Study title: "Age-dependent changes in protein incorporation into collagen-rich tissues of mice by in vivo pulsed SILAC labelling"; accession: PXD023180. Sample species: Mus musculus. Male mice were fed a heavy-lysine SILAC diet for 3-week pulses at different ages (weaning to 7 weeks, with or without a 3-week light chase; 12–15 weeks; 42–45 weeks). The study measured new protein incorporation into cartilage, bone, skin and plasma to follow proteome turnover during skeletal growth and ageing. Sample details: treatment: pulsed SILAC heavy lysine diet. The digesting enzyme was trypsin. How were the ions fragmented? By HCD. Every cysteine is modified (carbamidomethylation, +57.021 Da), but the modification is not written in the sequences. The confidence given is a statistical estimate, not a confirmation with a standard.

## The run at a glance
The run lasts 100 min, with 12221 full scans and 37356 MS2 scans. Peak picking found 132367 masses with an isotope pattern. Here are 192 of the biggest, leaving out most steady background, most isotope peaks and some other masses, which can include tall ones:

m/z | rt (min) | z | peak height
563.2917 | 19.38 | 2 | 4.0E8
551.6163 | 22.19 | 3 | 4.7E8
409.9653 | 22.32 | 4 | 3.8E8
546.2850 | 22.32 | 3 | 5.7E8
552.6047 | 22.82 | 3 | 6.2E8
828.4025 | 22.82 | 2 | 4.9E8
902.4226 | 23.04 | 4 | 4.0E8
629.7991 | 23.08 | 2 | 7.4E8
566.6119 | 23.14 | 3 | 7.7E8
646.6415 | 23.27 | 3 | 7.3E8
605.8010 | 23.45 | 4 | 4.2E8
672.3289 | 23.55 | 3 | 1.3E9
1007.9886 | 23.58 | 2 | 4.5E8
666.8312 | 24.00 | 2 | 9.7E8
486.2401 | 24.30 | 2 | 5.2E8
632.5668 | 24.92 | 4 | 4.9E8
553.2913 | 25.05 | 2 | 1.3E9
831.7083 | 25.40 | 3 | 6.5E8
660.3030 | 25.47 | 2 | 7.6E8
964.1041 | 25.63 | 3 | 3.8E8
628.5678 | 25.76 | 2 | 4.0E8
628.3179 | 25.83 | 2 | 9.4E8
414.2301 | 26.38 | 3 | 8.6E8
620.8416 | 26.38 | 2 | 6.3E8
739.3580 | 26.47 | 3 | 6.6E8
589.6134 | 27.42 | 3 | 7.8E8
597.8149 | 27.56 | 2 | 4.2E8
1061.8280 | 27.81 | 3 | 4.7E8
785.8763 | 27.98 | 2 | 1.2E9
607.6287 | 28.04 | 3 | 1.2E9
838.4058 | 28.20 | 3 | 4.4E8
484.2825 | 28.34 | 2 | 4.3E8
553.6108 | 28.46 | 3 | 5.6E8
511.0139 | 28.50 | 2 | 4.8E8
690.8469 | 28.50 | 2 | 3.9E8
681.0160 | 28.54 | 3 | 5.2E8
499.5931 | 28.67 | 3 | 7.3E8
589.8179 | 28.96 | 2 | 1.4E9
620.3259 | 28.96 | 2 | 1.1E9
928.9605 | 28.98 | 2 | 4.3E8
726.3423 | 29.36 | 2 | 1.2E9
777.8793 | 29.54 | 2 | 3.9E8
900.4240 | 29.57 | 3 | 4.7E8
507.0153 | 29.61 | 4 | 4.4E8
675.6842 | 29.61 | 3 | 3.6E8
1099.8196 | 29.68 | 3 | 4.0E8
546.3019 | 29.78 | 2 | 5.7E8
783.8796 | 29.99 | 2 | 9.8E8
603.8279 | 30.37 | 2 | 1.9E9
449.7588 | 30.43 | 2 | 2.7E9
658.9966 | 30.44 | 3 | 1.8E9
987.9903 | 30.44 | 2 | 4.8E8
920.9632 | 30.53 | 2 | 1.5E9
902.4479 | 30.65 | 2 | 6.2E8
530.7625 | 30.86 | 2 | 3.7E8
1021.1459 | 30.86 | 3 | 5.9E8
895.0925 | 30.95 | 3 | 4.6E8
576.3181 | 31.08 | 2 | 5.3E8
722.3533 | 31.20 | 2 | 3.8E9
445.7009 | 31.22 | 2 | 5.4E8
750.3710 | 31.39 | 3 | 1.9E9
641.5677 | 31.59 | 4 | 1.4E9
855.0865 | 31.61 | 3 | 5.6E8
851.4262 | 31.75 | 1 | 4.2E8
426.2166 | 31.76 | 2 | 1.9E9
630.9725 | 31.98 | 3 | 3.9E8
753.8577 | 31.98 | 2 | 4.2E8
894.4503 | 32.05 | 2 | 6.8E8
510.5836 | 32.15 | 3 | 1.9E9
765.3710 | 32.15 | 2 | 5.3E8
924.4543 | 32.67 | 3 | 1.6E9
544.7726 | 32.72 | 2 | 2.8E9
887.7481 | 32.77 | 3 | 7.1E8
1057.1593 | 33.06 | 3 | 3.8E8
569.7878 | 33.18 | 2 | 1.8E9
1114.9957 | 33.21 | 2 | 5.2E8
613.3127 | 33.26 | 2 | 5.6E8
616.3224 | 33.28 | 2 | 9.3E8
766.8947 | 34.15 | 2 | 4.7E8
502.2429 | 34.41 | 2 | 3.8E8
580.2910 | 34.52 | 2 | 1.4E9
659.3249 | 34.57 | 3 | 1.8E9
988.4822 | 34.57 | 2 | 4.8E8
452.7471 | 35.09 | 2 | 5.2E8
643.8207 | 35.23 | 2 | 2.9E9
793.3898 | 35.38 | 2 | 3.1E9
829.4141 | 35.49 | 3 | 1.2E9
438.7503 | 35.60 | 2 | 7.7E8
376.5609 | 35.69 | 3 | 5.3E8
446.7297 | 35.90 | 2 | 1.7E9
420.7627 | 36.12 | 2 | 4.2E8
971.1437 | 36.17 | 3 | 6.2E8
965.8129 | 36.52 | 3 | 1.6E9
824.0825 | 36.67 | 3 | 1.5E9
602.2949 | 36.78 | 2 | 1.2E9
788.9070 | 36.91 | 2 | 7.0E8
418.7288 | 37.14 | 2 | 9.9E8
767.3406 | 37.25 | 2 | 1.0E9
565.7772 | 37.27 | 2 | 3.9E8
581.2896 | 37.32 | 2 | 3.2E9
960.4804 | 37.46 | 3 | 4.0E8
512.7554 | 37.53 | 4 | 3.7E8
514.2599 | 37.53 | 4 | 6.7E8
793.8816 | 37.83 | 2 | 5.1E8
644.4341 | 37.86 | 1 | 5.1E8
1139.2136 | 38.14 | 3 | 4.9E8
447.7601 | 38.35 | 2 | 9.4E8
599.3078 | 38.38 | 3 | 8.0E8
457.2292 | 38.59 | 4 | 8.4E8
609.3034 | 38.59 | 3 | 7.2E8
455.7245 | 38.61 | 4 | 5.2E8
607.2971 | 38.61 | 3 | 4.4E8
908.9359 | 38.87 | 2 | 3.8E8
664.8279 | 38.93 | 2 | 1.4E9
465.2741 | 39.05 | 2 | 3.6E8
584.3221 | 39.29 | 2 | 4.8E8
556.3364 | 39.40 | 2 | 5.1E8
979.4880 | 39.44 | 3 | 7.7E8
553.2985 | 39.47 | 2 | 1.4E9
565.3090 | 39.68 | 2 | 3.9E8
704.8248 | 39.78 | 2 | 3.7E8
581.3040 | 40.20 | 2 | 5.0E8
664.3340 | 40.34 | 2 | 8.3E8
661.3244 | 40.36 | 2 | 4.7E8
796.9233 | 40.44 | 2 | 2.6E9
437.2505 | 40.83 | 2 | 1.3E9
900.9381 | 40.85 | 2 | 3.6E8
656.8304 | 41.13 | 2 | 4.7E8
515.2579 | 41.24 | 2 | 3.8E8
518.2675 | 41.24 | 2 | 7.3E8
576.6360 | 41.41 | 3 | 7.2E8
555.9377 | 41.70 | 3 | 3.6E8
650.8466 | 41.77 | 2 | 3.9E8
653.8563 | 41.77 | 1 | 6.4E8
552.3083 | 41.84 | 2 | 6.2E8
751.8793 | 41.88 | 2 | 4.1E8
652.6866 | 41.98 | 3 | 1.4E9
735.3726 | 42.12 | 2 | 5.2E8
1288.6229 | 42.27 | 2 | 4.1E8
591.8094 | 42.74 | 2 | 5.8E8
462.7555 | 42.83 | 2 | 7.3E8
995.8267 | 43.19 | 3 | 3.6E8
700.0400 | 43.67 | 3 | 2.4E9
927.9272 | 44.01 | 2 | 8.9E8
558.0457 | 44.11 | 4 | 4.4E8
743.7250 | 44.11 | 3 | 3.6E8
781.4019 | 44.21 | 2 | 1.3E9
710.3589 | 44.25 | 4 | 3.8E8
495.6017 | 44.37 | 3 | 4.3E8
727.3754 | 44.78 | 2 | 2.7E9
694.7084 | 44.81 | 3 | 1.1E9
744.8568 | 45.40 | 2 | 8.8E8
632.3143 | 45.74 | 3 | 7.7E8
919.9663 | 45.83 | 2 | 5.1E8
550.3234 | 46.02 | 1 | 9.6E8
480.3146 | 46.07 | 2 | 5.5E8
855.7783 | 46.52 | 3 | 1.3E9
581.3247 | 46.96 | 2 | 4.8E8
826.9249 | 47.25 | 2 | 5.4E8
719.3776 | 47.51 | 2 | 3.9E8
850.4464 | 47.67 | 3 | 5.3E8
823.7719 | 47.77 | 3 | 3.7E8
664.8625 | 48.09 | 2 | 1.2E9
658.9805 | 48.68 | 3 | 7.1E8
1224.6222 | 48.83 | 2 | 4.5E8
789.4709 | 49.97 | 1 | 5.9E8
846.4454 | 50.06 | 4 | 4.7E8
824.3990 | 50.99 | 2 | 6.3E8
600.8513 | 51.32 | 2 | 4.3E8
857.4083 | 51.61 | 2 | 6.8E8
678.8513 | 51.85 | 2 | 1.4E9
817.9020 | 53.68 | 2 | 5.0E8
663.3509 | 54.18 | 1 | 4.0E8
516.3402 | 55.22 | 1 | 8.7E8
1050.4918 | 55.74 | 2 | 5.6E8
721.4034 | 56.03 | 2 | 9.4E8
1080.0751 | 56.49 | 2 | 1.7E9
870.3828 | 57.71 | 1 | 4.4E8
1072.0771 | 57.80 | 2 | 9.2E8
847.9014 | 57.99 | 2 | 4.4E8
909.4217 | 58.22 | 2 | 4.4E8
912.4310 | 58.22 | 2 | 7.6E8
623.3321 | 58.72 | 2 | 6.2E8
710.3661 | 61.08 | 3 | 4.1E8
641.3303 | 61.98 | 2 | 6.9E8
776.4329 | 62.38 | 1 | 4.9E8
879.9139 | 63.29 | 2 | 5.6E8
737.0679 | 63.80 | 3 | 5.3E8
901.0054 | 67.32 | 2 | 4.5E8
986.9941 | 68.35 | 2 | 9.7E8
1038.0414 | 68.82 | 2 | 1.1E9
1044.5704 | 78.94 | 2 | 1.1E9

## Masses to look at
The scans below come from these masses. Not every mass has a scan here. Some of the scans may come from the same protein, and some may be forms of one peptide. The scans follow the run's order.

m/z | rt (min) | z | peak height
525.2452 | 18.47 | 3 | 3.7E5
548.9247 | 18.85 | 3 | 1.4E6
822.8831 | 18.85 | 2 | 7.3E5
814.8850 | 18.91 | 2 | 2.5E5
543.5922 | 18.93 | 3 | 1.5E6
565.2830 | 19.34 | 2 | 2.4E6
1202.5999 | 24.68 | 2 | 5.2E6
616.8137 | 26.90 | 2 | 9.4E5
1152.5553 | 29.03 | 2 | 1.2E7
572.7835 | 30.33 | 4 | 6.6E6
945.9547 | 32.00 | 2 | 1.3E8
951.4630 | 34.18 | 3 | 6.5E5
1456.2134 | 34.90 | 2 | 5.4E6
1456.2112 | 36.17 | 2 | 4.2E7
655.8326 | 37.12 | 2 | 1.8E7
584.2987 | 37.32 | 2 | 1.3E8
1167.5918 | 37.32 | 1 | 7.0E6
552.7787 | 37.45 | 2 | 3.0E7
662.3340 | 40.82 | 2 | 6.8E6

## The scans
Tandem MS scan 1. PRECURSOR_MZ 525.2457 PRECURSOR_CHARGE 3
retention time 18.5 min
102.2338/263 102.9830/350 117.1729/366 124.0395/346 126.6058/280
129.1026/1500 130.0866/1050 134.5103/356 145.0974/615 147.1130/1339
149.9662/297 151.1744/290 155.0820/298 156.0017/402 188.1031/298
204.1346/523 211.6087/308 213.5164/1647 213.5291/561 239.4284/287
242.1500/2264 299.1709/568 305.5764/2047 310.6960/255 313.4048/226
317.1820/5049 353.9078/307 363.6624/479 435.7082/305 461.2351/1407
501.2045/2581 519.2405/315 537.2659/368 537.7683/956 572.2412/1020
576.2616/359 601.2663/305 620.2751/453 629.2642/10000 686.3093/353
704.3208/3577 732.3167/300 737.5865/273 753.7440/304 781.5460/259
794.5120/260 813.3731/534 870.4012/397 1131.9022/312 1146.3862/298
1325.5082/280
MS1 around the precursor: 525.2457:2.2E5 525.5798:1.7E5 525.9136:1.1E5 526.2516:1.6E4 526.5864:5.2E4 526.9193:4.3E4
Candidate: GDRGDAGP[Oxidation]KGADGSP[Oxidation]GK (60%)
Ion assignments: 129.1026 -> y1-H2O+ | 130.0866 -> y1-NH3+ | 147.1130 -> y1+ | 204.1346 -> y2+ | 242.1500 -> int. P[Oxidation]K | 299.1709 -> y3-H2O+ | 317.1820 -> y3+ | 435.7082 -> b9++ | 461.2351 -> y5+ | 501.2045 -> b5+ | 519.2405 -> prec-H2O+++ | 537.2659 -> y12++ | 572.2412 -> b6+ | 576.2616 -> y6+ | 601.2663 -> a7+ | 620.2751 -> b14-H2O++ | 629.2642 -> b7+ | 686.3093 -> y8-H2O+ | 704.3208 -> y8+ | 870.4012 -> b9+

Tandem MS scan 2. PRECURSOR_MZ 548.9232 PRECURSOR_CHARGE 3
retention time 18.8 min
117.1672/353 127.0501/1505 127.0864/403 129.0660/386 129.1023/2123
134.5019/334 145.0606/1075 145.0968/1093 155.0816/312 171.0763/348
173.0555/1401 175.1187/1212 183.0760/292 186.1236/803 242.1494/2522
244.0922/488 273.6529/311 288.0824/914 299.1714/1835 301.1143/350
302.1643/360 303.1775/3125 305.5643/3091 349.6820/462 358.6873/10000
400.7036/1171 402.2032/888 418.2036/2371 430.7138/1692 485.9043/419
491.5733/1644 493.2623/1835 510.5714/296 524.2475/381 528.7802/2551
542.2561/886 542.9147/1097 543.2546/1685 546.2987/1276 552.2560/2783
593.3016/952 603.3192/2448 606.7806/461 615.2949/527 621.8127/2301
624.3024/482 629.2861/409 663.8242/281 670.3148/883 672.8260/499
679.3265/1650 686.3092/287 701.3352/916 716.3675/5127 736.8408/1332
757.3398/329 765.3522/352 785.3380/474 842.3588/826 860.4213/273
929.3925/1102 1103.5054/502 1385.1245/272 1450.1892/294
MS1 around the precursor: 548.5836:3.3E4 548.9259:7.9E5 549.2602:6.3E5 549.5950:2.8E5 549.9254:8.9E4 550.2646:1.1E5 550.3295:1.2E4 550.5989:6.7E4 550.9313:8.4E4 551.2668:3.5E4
Candidate: GDAGP[Oxidation]KGADGSP[Oxidation]GKDGAR (70%)
Ion assignments: 129.0660 -> int. AG | 145.0606 -> a2+ | 171.0763 -> int. GP[Oxidation] | 173.0555 -> b2+ | 175.1187 -> y1+ | 186.1236 -> int. KG | 242.1494 -> int. P[Oxidation]K | 244.0922 -> b3+ | 273.6529 -> y5++ | 299.1714 -> int. GP[Oxidation]K | 301.1143 -> b4+ | 302.1643 -> y6++ | 303.1775 -> y3+ | 349.6820 -> y7-H2O++ | 358.6873 -> y7++ | 402.2032 -> y8++ | 418.2036 -> y4+ | 430.7138 -> y9++ | 491.5733 -> y16+++ | 524.2475 -> b6-H2O+ | 542.2561 -> b6+ | 542.9147 -> prec-H2O+++ | 546.2987 -> y5+ | 552.2560 -> y12++ | 603.3192 -> y6+ | 663.8242 -> y14-H2O++ | 670.3148 -> b8+ | 672.8260 -> y14++ | 701.3352 -> y15++ | 716.3675 -> y7+ | 785.3380 -> b9+ | 842.3588 -> b10+ | 860.4213 -> y9+ | 929.3925 -> b11+ | 1103.5054 -> y12+

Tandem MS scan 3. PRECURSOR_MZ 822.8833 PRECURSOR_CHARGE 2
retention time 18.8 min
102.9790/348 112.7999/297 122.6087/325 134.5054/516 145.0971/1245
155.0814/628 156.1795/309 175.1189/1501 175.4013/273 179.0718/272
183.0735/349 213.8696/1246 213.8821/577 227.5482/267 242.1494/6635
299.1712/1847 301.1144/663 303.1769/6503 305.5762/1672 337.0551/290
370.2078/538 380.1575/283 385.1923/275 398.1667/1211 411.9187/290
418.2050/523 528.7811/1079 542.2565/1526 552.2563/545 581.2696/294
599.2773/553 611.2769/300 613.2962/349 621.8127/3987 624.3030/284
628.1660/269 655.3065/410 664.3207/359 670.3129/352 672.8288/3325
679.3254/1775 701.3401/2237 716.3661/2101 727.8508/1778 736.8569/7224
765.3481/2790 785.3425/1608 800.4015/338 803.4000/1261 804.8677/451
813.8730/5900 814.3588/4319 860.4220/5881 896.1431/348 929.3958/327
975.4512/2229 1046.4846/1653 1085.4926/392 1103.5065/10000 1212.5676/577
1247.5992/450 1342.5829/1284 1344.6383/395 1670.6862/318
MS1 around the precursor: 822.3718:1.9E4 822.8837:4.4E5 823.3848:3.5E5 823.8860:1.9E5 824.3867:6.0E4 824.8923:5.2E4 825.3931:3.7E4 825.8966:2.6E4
Candidate: unknown

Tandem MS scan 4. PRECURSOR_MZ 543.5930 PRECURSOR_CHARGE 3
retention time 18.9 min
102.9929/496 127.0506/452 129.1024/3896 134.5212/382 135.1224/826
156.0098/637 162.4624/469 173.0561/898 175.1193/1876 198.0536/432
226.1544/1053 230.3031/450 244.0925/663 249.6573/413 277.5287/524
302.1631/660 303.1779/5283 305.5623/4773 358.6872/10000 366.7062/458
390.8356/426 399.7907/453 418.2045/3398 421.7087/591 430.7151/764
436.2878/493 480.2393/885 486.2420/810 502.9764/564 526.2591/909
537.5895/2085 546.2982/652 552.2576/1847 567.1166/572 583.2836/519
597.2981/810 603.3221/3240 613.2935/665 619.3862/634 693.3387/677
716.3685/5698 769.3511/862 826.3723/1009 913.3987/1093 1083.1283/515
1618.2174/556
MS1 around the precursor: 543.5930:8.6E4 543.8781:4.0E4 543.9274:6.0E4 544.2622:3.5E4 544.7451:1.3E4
Candidate: GDAGPKGADGSP[Oxidation]GKDGAR (90%)
Ion assignments: 173.0561 -> b2+ | 175.1193 -> y1+ | 226.1544 -> int. PK | 244.0925 -> b3+ | 302.1631 -> y6++ | 303.1779 -> y3+ | 358.6872 -> y7++ | 418.2045 -> y4+ | 421.7087 -> y9-H2O++ | 430.7151 -> y9++ | 486.2420 -> y16+++ | 526.2591 -> b6+ | 537.5895 -> prec-H2O+++ | 546.2982 -> y5+ | 552.2576 -> y12++ | 583.2836 -> b7+ | 603.3221 -> y6+ | 693.3387 -> y15++ | 716.3685 -> y7+ | 769.3511 -> b9+ | 826.3723 -> b10+ | 913.3987 -> b11+

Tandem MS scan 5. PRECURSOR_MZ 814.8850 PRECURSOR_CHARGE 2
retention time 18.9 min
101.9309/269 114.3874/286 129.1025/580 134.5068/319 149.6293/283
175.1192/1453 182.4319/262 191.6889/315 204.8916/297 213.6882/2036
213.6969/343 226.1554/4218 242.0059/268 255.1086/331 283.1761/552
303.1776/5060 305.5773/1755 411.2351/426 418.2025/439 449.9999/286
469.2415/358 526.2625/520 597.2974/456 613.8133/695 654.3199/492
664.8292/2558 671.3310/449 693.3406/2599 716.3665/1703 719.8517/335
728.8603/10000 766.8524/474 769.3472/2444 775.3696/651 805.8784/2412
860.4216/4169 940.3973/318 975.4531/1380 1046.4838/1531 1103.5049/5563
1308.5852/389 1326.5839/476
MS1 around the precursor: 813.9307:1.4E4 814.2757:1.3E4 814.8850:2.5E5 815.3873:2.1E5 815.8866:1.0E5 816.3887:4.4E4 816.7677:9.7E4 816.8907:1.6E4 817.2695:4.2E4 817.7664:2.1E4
Same neutral mass as scan 4, in a different charge state and at about the same time. Recurring here: scan 4's b6+, b9+, y1+, y3+, y4+, y7+ and y15++.
Candidate: GDAGPKGADGSP[Oxidation]GKDGAR (70%)
Ion assignments: 175.1192 -> y1+ | 226.1554 -> int. PK | 283.1761 -> int. GPK | 303.1776 -> y3+ | 418.2025 -> y4+ | 469.2415 -> int. PKGAD | 526.2625 -> b6+ | 654.3199 -> b8+ | 664.8292 -> y14++ | 693.3406 -> y15++ | 716.3665 -> y7+ | 719.8517 -> y16-H2O++ | 728.8603 -> y16++ | 769.3472 -> b9+ | 805.8784 -> prec-H2O++ | 860.4216 -> y9+ | 975.4531 -> y10+ | 1046.4838 -> y11+ | 1103.5049 -> y12+ | 1308.5852 -> b15-H2O+ | 1326.5839 -> b15+

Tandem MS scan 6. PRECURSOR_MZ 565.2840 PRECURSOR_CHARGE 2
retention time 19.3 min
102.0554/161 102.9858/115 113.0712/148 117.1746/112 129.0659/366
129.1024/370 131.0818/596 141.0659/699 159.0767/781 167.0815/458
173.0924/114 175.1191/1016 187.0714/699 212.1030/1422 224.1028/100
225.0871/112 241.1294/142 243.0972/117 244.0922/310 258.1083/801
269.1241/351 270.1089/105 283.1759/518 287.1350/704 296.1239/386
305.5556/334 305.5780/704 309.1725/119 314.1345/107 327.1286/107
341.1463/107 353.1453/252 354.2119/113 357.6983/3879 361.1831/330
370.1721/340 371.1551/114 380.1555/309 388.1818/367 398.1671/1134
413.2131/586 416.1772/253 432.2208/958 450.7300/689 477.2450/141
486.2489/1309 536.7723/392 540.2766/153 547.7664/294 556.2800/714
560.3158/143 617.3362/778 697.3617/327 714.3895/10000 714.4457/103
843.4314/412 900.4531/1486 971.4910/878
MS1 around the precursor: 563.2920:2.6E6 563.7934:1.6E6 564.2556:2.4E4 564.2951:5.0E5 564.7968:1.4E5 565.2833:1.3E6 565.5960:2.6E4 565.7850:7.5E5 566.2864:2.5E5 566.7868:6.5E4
Candidate: GTAGEPGKAGER (99%)
Ion assignments: 102.0554 -> imm. E | 129.0659 -> int. AG | 131.0818 -> a2+ | 141.0659 -> b2-H2O+ | 159.0767 -> b2+ | 173.0924 -> int. TA | 175.1191 -> y1+ | 187.0714 -> int. GE | 212.1030 -> b3-H2O+ | 258.1083 -> int. AGE | 269.1241 -> b4-H2O+ | 283.1759 -> int. PGK | 287.1350 -> b4+ | 309.1725 -> y6++ | 341.1463 -> int. GEPG | 354.2119 -> int. PGKA | 357.6983 -> y7++ | 361.1831 -> y3+ | 388.1818 -> a5+ | 398.1671 -> b5-H2O+ | 413.2131 -> y8-H2O++ | 416.1772 -> b5+ | 432.2208 -> y4+ | 450.7300 -> y9++ | 477.2450 -> y10-H2O++ | 486.2489 -> y10++ | 536.7723 -> y11++ | 540.2766 -> int. PGKAGE | 556.2800 -> prec-H2O++ | 560.3158 -> y5+ | 617.3362 -> y6+ | 697.3617 -> y7-NH3+ | 714.3895 -> y7+ | 843.4314 -> y8+ | 900.4531 -> y9+ | 971.4910 -> y10+

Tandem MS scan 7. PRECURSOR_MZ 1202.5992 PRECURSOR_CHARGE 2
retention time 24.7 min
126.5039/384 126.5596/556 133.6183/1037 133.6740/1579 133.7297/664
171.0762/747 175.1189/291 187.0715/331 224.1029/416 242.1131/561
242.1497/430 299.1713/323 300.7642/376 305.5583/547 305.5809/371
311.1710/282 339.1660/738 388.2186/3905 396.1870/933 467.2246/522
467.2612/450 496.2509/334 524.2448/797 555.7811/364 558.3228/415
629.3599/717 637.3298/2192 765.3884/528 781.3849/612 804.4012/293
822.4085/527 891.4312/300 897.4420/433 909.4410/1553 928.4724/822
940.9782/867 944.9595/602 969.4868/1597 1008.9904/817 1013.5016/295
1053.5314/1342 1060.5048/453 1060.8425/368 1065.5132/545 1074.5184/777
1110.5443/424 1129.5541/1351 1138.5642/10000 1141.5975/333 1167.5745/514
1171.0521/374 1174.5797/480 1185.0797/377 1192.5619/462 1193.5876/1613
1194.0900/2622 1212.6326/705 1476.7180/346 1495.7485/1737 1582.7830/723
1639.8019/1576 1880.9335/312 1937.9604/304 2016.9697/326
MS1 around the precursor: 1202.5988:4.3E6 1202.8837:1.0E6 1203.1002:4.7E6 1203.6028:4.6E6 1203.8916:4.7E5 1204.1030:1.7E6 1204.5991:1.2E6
Candidate: GAP[Oxidation]GPAGP[Oxidation]KGSPGEAGRP[Oxidation]GEAGLP[Oxidation]GAK (75%)
Ion assignments: 171.0762 -> int. P[Oxidation]G | 187.0715 -> int. GE | 224.1029 -> b3-H2O+ | 242.1131 -> b3+ | 242.1497 -> int. P[Oxidation]K | 299.1713 -> int. GP[Oxidation]K | 339.1660 -> int. AP[Oxidation]GP | 388.2186 -> y4+ | 396.1870 -> b5+ | 467.2246 -> b6+ | 467.2612 -> int. PAGP[Oxidation]K | 496.2509 -> a7+ | 524.2448 -> b7+ | 558.3228 -> y6+ | 629.3599 -> y7+ | 765.3884 -> b9+ | 804.4012 -> b10-H2O+ | 822.4085 -> b10+ | 891.4312 -> b11-H2O+ | 909.4410 -> b11+ | 928.4724 -> y10+ | 940.9782 -> y20++ | 969.4868 -> y21++ | 1008.9904 -> b23++ | 1053.5314 -> y23++ | 1065.5132 -> b24++ | 1138.5642 -> y25++ | 1141.5975 -> y12+ | 1192.5619 -> b14+ | 1193.5876 -> prec-H2O++ | 1194.0900 -> prec-NH3++ | 1212.6326 -> y13+ | 1476.7180 -> b17+ | 1495.7485 -> y16+ | 1582.7830 -> y17+ | 1639.8019 -> y18+ | 1880.9335 -> y20+ | 1937.9604 -> y21+ | 2016.9697 -> b23+

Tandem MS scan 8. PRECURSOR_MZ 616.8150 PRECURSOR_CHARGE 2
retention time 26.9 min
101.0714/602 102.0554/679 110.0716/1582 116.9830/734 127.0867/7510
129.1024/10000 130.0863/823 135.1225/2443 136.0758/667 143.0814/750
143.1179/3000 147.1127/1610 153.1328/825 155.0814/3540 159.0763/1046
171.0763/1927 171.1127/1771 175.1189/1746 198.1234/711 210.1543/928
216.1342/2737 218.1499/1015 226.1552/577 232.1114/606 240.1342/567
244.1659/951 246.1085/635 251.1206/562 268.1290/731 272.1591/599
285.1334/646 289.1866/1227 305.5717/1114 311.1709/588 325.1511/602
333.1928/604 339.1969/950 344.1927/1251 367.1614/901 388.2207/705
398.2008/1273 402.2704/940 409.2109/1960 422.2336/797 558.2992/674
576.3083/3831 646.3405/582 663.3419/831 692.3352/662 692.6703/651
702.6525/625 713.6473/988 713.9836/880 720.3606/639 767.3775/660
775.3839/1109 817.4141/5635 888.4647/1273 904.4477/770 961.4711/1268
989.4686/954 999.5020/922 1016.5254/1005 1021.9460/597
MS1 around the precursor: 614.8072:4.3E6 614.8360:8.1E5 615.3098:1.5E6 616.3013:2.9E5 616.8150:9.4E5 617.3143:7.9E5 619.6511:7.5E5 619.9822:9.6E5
Candidate: GLTGSPGSPGPDGK[Label:13C(6)] (99%)
Ion assignments: 135.1225 -> y1-H2O+ | 143.1179 -> a2+ | 153.1328 -> y1+ | 171.1127 -> b2+ | 210.1543 -> y2+ | 244.1659 -> a3+ | 246.1085 -> int. TGS | 272.1591 -> b3+ | 311.1709 -> b4-H2O+ | 367.1614 -> int. PGPD | 398.2008 -> b5-H2O+ | 409.2109 -> y9++ | 422.2336 -> y4+ | 558.2992 -> y6-H2O+ | 576.3083 -> y6+ | 663.3419 -> y7+ | 720.3606 -> y8+ | 817.4141 -> y9+ | 904.4477 -> y10+ | 961.4711 -> y11+

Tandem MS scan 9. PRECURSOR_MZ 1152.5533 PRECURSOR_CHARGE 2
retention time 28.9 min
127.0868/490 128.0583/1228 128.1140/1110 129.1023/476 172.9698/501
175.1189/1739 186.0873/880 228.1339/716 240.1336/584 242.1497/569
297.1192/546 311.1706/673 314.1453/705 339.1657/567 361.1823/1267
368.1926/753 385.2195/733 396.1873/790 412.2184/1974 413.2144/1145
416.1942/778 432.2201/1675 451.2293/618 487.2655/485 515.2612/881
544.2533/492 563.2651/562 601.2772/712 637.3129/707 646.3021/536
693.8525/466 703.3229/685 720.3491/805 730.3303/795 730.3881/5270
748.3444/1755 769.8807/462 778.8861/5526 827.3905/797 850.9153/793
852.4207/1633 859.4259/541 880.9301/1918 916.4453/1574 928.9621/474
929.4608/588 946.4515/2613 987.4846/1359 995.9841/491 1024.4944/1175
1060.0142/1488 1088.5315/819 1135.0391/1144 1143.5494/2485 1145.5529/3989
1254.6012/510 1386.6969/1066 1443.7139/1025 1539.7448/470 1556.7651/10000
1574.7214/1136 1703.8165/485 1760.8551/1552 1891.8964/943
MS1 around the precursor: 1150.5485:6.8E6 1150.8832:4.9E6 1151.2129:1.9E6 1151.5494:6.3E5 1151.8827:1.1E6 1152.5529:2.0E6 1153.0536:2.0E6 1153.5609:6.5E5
Compared with scan 6, this peptide measures about 1174.54 Da heavier. Recurring here: that scan's y1+, y3+ and y4+.
Candidate: GQAGVMGFP[Oxidation]GP[Oxidation]KGTAGEP[Oxidation]GKAGER (75%)
Ion assignments: 175.1189 -> y1+ | 186.0873 -> b2+ | 228.1339 -> int. AGV | 242.1497 -> int. P[Oxidation]K | 297.1192 -> b4-NH3+ | 314.1453 -> b4+ | 361.1823 -> y3+ | 385.2195 -> a5+ | 396.1873 -> b5-NH3+ | 412.2184 -> int. P[Oxidation]GP[Oxidation]K | 413.2144 -> b5+ | 432.2201 -> y4+ | 544.2533 -> b6+ | 601.2772 -> b7+ | 693.8525 -> y14++ | 720.3491 -> a8+ | 730.3303 -> b8-H2O+ | 730.3881 -> y7+ | 748.3444 -> b8+ | 769.8807 -> y16-H2O++ | 778.8861 -> y16++ | 852.4207 -> y17++ | 859.4259 -> y8+ | 880.9301 -> y18++ | 916.4453 -> y9+ | 946.4515 -> y19++ | 987.4846 -> y10+ | 995.9841 -> y20++ | 1024.4944 -> y21++ | 1060.0142 -> y22++ | 1088.5315 -> y11+ | 1143.5494 -> prec-H2O++ | 1145.5529 -> y12+ | 1386.6969 -> y14+ | 1443.7139 -> y15+ | 1539.7448 -> y16-NH3+ | 1556.7651 -> y16+ | 1574.7214 -> b17+ | 1760.8551 -> y18+ | 1891.8964 -> y19+

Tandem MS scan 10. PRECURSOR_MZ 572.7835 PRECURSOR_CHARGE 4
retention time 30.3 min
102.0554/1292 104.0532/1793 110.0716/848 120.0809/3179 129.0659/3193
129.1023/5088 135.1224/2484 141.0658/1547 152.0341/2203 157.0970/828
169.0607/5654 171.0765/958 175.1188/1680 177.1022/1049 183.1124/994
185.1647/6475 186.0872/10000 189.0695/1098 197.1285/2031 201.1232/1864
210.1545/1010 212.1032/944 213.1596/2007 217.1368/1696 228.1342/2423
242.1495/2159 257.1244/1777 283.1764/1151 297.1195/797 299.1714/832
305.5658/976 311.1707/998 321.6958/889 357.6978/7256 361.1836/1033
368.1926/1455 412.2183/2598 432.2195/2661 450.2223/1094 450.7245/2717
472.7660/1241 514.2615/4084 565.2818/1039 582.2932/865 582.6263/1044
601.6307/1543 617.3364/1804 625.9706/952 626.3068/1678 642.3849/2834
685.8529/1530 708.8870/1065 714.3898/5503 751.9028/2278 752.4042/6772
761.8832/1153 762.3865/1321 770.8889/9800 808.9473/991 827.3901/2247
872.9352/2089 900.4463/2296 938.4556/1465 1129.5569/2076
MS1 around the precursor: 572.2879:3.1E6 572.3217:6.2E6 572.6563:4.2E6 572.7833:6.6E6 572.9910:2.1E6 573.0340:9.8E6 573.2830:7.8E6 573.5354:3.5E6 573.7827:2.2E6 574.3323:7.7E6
Relative to scan 6, this peptide measures about 1158.55 Da heavier. Shared peaks include that scan's y1+, y3+, y4+, y6+, y7+, y7++, y9+ and y9++.
Candidate: GQAGVMGFP[Oxidation]GP[Oxidation]KGTAGEPGKAGER (75%)
Ion assignments: 102.0554 -> imm. E | 104.0532 -> imm. M | 120.0809 -> imm. F | 129.0659 -> int. AG | 129.1023 -> int. GV-CO | 157.0970 -> int. GV | 169.0607 -> b2-NH3+ | 171.0765 -> int. P[Oxidation]G | 175.1188 -> y1+ | 186.0872 -> b2+ | 189.0695 -> int. MG | 228.1342 -> int. AGV | 242.1495 -> int. P[Oxidation]K | 257.1244 -> b3+ | 283.1764 -> int. PGK | 297.1195 -> b4-NH3+ | 299.1714 -> int. GP[Oxidation]K | 357.6978 -> y7++ | 361.1836 -> y3+ | 412.2183 -> int. P[Oxidation]GP[Oxidation]K | 432.2195 -> y4+ | 450.7245 -> y9++ | 514.2615 -> y16+++ | 565.2818 -> y12++ | 582.2932 -> y18+++ | 582.6263 -> y18+++ isotope | 617.3364 -> y6+ | 625.9706 -> y19+++ | 626.3068 -> y19+++ isotope | 685.8529 -> y14++ | 714.3898 -> y7+ | 761.8832 -> y16-H2O++ | 762.3865 -> y16-H2O++ isotope | 770.8889 -> y16++ | 827.3901 -> b18-H2O++ | 872.9352 -> y18++ | 900.4463 -> y9+ | 938.4556 -> y19++ | 1129.5569 -> y12+

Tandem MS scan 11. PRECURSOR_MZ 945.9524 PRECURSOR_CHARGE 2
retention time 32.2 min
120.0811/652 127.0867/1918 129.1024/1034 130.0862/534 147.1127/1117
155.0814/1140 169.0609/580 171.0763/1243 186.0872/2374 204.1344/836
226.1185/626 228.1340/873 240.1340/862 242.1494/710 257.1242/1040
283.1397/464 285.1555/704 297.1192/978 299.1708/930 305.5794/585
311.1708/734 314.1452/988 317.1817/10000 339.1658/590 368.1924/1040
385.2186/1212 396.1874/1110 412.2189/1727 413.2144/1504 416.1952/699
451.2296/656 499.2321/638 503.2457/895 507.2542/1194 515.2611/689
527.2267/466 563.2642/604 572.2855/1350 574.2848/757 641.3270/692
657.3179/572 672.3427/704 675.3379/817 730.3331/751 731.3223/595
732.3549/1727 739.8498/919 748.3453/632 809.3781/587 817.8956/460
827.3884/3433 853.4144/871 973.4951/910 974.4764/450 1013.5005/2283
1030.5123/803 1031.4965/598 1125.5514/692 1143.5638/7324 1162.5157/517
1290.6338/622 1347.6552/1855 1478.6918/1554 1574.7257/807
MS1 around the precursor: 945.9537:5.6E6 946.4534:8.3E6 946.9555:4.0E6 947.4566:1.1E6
Candidate: GQAGVMGFP[Oxidation]GP[Oxidation]KGTAGEP[Oxidation]GK (75%)
Ion assignments: 120.0811 -> imm. F | 129.1024 -> y1-H2O+ | 130.0862 -> y1-NH3+ | 147.1127 -> y1+ | 169.0609 -> b2-NH3+ | 171.0763 -> int. P[Oxidation]G | 186.0872 -> b2+ | 204.1344 -> y2+ | 228.1340 -> int. AGV | 242.1494 -> int. P[Oxidation]K | 257.1242 -> b3+ | 297.1192 -> b4-NH3+ | 299.1708 -> y3-H2O+ | 314.1452 -> b4+ | 317.1817 -> y3+ | 385.2186 -> a5+ | 396.1874 -> b5-NH3+ | 412.2189 -> int. P[Oxidation]GP[Oxidation]K | 413.2144 -> b5+ | 503.2457 -> y5+ | 527.2267 -> b6-NH3+ | 572.2855 -> y12++ | 574.2848 -> y6+ | 657.3179 -> y7-H2O+ | 730.3331 -> b8-H2O+ | 731.3223 -> b8-NH3+ | 732.3549 -> y8+ | 739.8498 -> y15++ | 748.3453 -> b8+ | 809.3781 -> y17-NH3++ | 817.8956 -> y17++ | 853.4144 -> y18++ | 973.4951 -> y10+ | 1030.5123 -> y11+ | 1125.5514 -> y12-H2O+ | 1143.5638 -> y12+ | 1290.6338 -> y13+ | 1347.6552 -> y14+ | 1478.6918 -> y15+ | 1574.7257 -> b17+

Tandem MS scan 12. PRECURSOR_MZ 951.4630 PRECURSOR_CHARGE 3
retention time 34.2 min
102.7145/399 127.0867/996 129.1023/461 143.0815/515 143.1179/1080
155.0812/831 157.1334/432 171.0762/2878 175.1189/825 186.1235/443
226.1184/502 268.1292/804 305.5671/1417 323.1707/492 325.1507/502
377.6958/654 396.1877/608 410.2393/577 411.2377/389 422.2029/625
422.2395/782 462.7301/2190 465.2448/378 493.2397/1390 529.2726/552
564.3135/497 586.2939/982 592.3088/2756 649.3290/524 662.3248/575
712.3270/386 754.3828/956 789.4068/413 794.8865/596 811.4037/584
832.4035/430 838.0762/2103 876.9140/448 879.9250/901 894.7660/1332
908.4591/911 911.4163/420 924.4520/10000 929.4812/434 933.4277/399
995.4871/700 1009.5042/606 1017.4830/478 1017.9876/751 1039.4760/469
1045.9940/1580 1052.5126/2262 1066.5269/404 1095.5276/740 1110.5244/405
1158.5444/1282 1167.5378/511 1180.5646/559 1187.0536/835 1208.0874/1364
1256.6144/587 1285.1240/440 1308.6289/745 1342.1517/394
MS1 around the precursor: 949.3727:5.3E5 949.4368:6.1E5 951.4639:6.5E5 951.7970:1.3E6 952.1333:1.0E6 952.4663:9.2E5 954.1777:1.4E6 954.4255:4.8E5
Candidate: GLP[Oxidation]GPPGAVGPAGKDGEAGAQGAP[Oxidation]GPAGPAGER (40%)
Ion assignments: 127.0867 -> int. GP-CO | 143.0815 -> int. P[Oxidation]G-CO | 143.1179 -> a2+ | 155.0812 -> int. GP | 171.0762 -> int. P[Oxidation]G | 175.1189 -> y1+ | 186.1235 -> int. GK | 226.1184 -> int. PGA | 268.1292 -> int. P[Oxidation]GP | 323.1707 -> b4-H2O+ | 377.6958 -> y8++ | 396.1877 -> int. P[Oxidation]GPAG | 422.2029 -> int. P[Oxidation]GPPG | 422.2395 -> int. PPGAV | 462.7301 -> y10++ | 493.2397 -> int. P[Oxidation]GPPGA | 529.2726 -> y5+ | 564.3135 -> a7+ | 586.2939 -> y6+ | 592.3088 -> b7+ | 754.3828 -> y8+ | 811.4037 -> y9+ | 894.7660 -> y31+++ | 924.4520 -> y10+ | 995.4871 -> y11+ | 1017.4830 -> y23++ | 1017.9876 -> y23++ isotope | 1045.9940 -> y24++ | 1052.5126 -> y12+ | 1095.5276 -> y25++ | 1180.5646 -> y13+ | 1208.0874 -> y28++ | 1256.6144 -> y29++ | 1285.1240 -> y30++ | 1308.6289 -> y15+

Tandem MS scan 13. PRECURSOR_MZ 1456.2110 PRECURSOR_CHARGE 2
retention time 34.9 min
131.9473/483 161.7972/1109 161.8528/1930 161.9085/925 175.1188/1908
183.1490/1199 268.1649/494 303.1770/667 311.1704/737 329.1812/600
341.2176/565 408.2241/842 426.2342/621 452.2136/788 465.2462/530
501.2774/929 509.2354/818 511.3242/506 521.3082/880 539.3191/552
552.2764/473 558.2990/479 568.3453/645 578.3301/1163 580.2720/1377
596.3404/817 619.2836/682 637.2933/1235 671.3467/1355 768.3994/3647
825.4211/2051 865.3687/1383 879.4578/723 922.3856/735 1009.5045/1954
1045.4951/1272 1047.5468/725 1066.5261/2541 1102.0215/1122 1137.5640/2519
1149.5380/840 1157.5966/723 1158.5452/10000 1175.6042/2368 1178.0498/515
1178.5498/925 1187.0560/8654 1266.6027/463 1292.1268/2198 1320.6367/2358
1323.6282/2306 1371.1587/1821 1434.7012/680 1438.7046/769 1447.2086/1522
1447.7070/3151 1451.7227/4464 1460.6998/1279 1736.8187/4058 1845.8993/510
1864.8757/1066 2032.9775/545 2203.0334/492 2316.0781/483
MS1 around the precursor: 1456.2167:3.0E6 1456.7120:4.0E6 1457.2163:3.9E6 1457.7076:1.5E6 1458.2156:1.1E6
Candidate: GLTGPIGP[Oxidation]P[Oxidation]GPAGAP[Oxidation]GDKGEAGPSGPP[Oxidation]GPTGAR (75%)
Ion assignments: 175.1188 -> y1+ | 268.1649 -> int. GPI | 303.1770 -> y3+ | 311.1704 -> b4-H2O+ | 329.1812 -> b4+ | 408.2241 -> b5-H2O+ | 426.2342 -> b5+ | 452.2136 -> int. P[Oxidation]P[Oxidation]GPA | 501.2774 -> y5+ | 509.2354 -> int. P[Oxidation]P[Oxidation]GPAG | 511.3242 -> a6+ | 521.3082 -> b6-H2O+ | 539.3191 -> b6+ | 558.2990 -> y6+ | 568.3453 -> a7+ | 578.3301 -> b7-H2O+ | 596.3404 -> b7+ | 671.3467 -> y7+ | 768.3994 -> y8+ | 825.4211 -> y9+ | 879.4578 -> b10+ | 1009.5045 -> y11+ | 1045.4951 -> y24++ | 1047.5468 -> b12+ | 1066.5261 -> y12+ | 1102.0215 -> y25++ | 1137.5640 -> y13+ | 1149.5380 -> y26-H2O++ | 1157.5966 -> b14-H2O+ | 1158.5452 -> y26++ | 1175.6042 -> b14+ | 1178.0498 -> y27-H2O++ | 1178.5498 -> y27-NH3++ | 1187.0560 -> y27++ | 1266.6027 -> y14+ | 1292.1268 -> y29++ | 1320.6367 -> y30++ | 1323.6282 -> y15+ | 1371.1587 -> y31++ | 1434.7012 -> y16-NH3+ | 1447.2086 -> prec-H2O++ | 1447.7070 -> prec-NH3++ | 1451.7227 -> y16+ | 1460.6998 -> b17+ | 1736.8187 -> y19+ | 1845.8993 -> b21+ | 1864.8757 -> y21+ | 2032.9775 -> y23+ | 2203.0334 -> y25+ | 2316.0781 -> y26+

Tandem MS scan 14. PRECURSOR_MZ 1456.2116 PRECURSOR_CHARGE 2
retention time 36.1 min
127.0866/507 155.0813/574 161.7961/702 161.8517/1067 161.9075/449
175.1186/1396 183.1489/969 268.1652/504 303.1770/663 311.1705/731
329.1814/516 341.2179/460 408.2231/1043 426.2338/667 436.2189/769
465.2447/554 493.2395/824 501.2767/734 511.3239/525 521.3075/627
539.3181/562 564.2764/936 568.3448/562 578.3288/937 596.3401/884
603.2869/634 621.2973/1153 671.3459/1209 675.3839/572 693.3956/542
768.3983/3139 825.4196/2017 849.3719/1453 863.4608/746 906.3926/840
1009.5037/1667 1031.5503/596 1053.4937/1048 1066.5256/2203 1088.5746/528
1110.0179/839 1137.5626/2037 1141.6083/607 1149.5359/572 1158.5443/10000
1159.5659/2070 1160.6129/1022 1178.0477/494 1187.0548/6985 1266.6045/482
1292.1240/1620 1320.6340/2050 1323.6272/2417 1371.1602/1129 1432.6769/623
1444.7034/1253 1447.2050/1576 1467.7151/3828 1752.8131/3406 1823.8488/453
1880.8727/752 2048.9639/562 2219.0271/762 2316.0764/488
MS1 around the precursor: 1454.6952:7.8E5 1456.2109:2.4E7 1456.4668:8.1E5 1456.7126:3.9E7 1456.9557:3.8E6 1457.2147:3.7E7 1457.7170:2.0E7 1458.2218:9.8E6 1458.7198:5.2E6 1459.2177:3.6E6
Candidate: unassigned

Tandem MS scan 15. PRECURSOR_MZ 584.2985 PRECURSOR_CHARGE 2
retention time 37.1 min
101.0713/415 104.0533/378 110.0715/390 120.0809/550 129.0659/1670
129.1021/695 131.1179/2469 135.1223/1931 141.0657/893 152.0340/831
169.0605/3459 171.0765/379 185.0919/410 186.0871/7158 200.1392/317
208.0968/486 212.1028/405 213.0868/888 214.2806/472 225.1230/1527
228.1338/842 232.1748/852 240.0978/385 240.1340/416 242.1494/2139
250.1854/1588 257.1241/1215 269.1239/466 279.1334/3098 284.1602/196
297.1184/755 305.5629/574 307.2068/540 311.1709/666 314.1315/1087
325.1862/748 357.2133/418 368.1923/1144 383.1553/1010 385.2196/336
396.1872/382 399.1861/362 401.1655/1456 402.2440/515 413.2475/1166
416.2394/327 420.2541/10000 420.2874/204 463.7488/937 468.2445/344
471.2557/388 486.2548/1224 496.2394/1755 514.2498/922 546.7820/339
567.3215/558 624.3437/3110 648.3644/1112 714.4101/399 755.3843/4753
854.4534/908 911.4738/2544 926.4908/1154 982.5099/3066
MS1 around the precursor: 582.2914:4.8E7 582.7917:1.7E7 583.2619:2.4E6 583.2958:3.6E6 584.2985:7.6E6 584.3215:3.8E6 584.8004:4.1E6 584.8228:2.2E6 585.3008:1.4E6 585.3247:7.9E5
Candidate: GQAGVMGFP[Oxidation]GPK[Label:13C(6)] (99%)
Ion assignments: 101.0713 -> imm. Q | 104.0533 -> imm. M | 120.0809 -> imm. F | 129.0659 -> int. AG | 135.1223 -> y1-H2O+ | 169.0605 -> b2-NH3+ | 171.0765 -> int. P[Oxidation]G | 186.0871 -> b2+ | 228.1338 -> int. AGV | 232.1748 -> y2-H2O+ | 240.0978 -> b3-NH3+ | 250.1854 -> y2+ | 257.1241 -> b3+ | 297.1184 -> b4-NH3+ | 307.2068 -> y3+ | 396.1872 -> b5-NH3+ | 402.2440 -> y4-H2O+ | 420.2541 -> y4+ | 567.3215 -> y5+ | 624.3437 -> y6+ | 755.3843 -> y7+ | 854.4534 -> y8+ | 911.4738 -> y9+ | 982.5099 -> y10+

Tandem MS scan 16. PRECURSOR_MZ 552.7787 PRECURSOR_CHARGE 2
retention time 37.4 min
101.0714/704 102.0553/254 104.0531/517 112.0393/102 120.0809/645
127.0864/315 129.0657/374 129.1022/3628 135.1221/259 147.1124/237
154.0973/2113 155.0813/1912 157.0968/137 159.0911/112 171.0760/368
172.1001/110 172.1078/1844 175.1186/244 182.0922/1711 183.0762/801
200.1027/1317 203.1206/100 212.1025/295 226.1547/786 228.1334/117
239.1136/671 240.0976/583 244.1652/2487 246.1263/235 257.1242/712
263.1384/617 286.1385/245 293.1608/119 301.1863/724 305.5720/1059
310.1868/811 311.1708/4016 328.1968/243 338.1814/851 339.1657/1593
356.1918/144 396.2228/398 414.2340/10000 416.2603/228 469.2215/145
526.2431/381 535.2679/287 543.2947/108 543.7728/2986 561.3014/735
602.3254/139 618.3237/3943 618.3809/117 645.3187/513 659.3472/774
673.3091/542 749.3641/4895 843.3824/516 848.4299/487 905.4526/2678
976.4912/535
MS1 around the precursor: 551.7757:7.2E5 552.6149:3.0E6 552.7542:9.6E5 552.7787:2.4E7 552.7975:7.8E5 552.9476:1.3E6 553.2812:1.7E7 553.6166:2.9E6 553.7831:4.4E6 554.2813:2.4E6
Relative to scan 15, this peptide measures about 63.04 Da lighter. Shifted by that mass: scan 15's y3+ to 244.1652 (y2+ here), y6+ to 561.3014 (y5+ here), y9+ to 848.4299 (y8+ here).
Candidate: QAGVMGFP[Oxidation]GPK (99%)
Ion assignments: 101.0714 -> a1+ | 104.0531 -> imm. M | 120.0809 -> imm. F | 127.0864 -> int. GP-CO | 129.0657 -> int. AG | 129.1022 -> y1-H2O+ | 147.1124 -> y1+ | 155.0813 -> int. GP | 157.0968 -> int. GV | 171.0760 -> int. P[Oxidation]G | 172.1078 -> a2+ | 182.0922 -> b2-H2O+ | 183.0762 -> b2-NH3+ | 200.1027 -> b2+ | 226.1547 -> y2-H2O+ | 228.1334 -> int. AGV | 239.1136 -> b3-H2O+ | 240.0976 -> b3-NH3+ | 244.1652 -> y2+ | 257.1242 -> b3+ | 301.1863 -> y3+ | 328.1968 -> a4+ | 338.1814 -> b4-H2O+ | 339.1657 -> b4-NH3+ | 356.1918 -> b4+ | 396.2228 -> y4-H2O+ | 414.2340 -> y4+ | 469.2215 -> b5-H2O+ | 526.2431 -> b6-H2O+ | 543.7728 -> prec-H2O++ | 561.3014 -> y5+ | 618.3237 -> y6+ | 673.3091 -> b7-H2O+ | 749.3641 -> y7+ | 843.3824 -> b9-H2O+ | 848.4299 -> y8+ | 905.4526 -> y9+ | 976.4912 -> y10+

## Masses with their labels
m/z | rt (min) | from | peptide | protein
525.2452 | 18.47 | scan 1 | GDRGDAGP[Oxidation]KGADGSP[Oxidation]GK (uncertain) | Col1a1, if the peptide is right
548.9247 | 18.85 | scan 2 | GDAGP[Oxidation]KGADGSP[Oxidation]GKDGAR (uncertain) | Col1a1, if the peptide is right
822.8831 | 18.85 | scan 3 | unassigned | -
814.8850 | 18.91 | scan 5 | GDAGPKGADGSP[Oxidation]GKDGAR (uncertain) | Col1a1, if the peptide is right
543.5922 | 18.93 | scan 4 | GDAGPKGADGSP[Oxidation]GKDGAR | Col1a1
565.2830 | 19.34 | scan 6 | GTAGEPGKAGER | Col1a1
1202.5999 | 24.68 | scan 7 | GAP[Oxidation]GPAGP[Oxidation]KGSPGEAGRP[Oxidation]GEAGLP[Oxidation]GAK (uncertain) | Col1a1, if the peptide is right
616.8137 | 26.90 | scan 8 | GLTGSPGSPGPDGK[Label:13C(6)] | Col1a1
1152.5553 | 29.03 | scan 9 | GQAGVMGFP[Oxidation]GP[Oxidation]KGTAGEP[Oxidation]GKAGER (uncertain) | Col1a1, if the peptide is right
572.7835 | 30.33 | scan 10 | GQAGVMGFP[Oxidation]GP[Oxidation]KGTAGEPGKAGER (uncertain) | Col1a1, if the peptide is right
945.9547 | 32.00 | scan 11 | GQAGVMGFP[Oxidation]GP[Oxidation]KGTAGEP[Oxidation]GK (uncertain) | Col1a1, if the peptide is right
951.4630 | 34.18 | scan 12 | GLP[Oxidation]GPPGAVGPAGKDGEAGAQGAP[Oxidation]GPAGPAGER (only a guess) | Col1a1, if the peptide is right
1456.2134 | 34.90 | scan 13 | GLTGPIGP[Oxidation]P[Oxidation]GPAGAP[Oxidation]GDKGEAGPSGPP[Oxidation]GPTGAR (uncertain) | Col1a1, if the peptide is right
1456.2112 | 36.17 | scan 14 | unassigned | -
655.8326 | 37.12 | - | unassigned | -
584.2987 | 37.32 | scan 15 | GQAGVMGFP[Oxidation]GPK[Label:13C(6)] | Col1a1
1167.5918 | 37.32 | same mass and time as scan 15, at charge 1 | GQAGVMGFP[Oxidation]GPK[Label:13C(6)] | Col1a1
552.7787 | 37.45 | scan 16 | QAGVMGFP[Oxidation]GPK | Col1a1
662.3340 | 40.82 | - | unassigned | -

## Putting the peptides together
- Scans 4, 6, 8, 15 and 16: 5 peptides of Collagen alpha-1(I) chain (Col1a1, P11087). These scans cover residues 528-541, 564-587 and 735-752 of its 1453 residues. Scans 1, 2, 5, 7, 9, 10, 11, 12 and 13 may belong here too.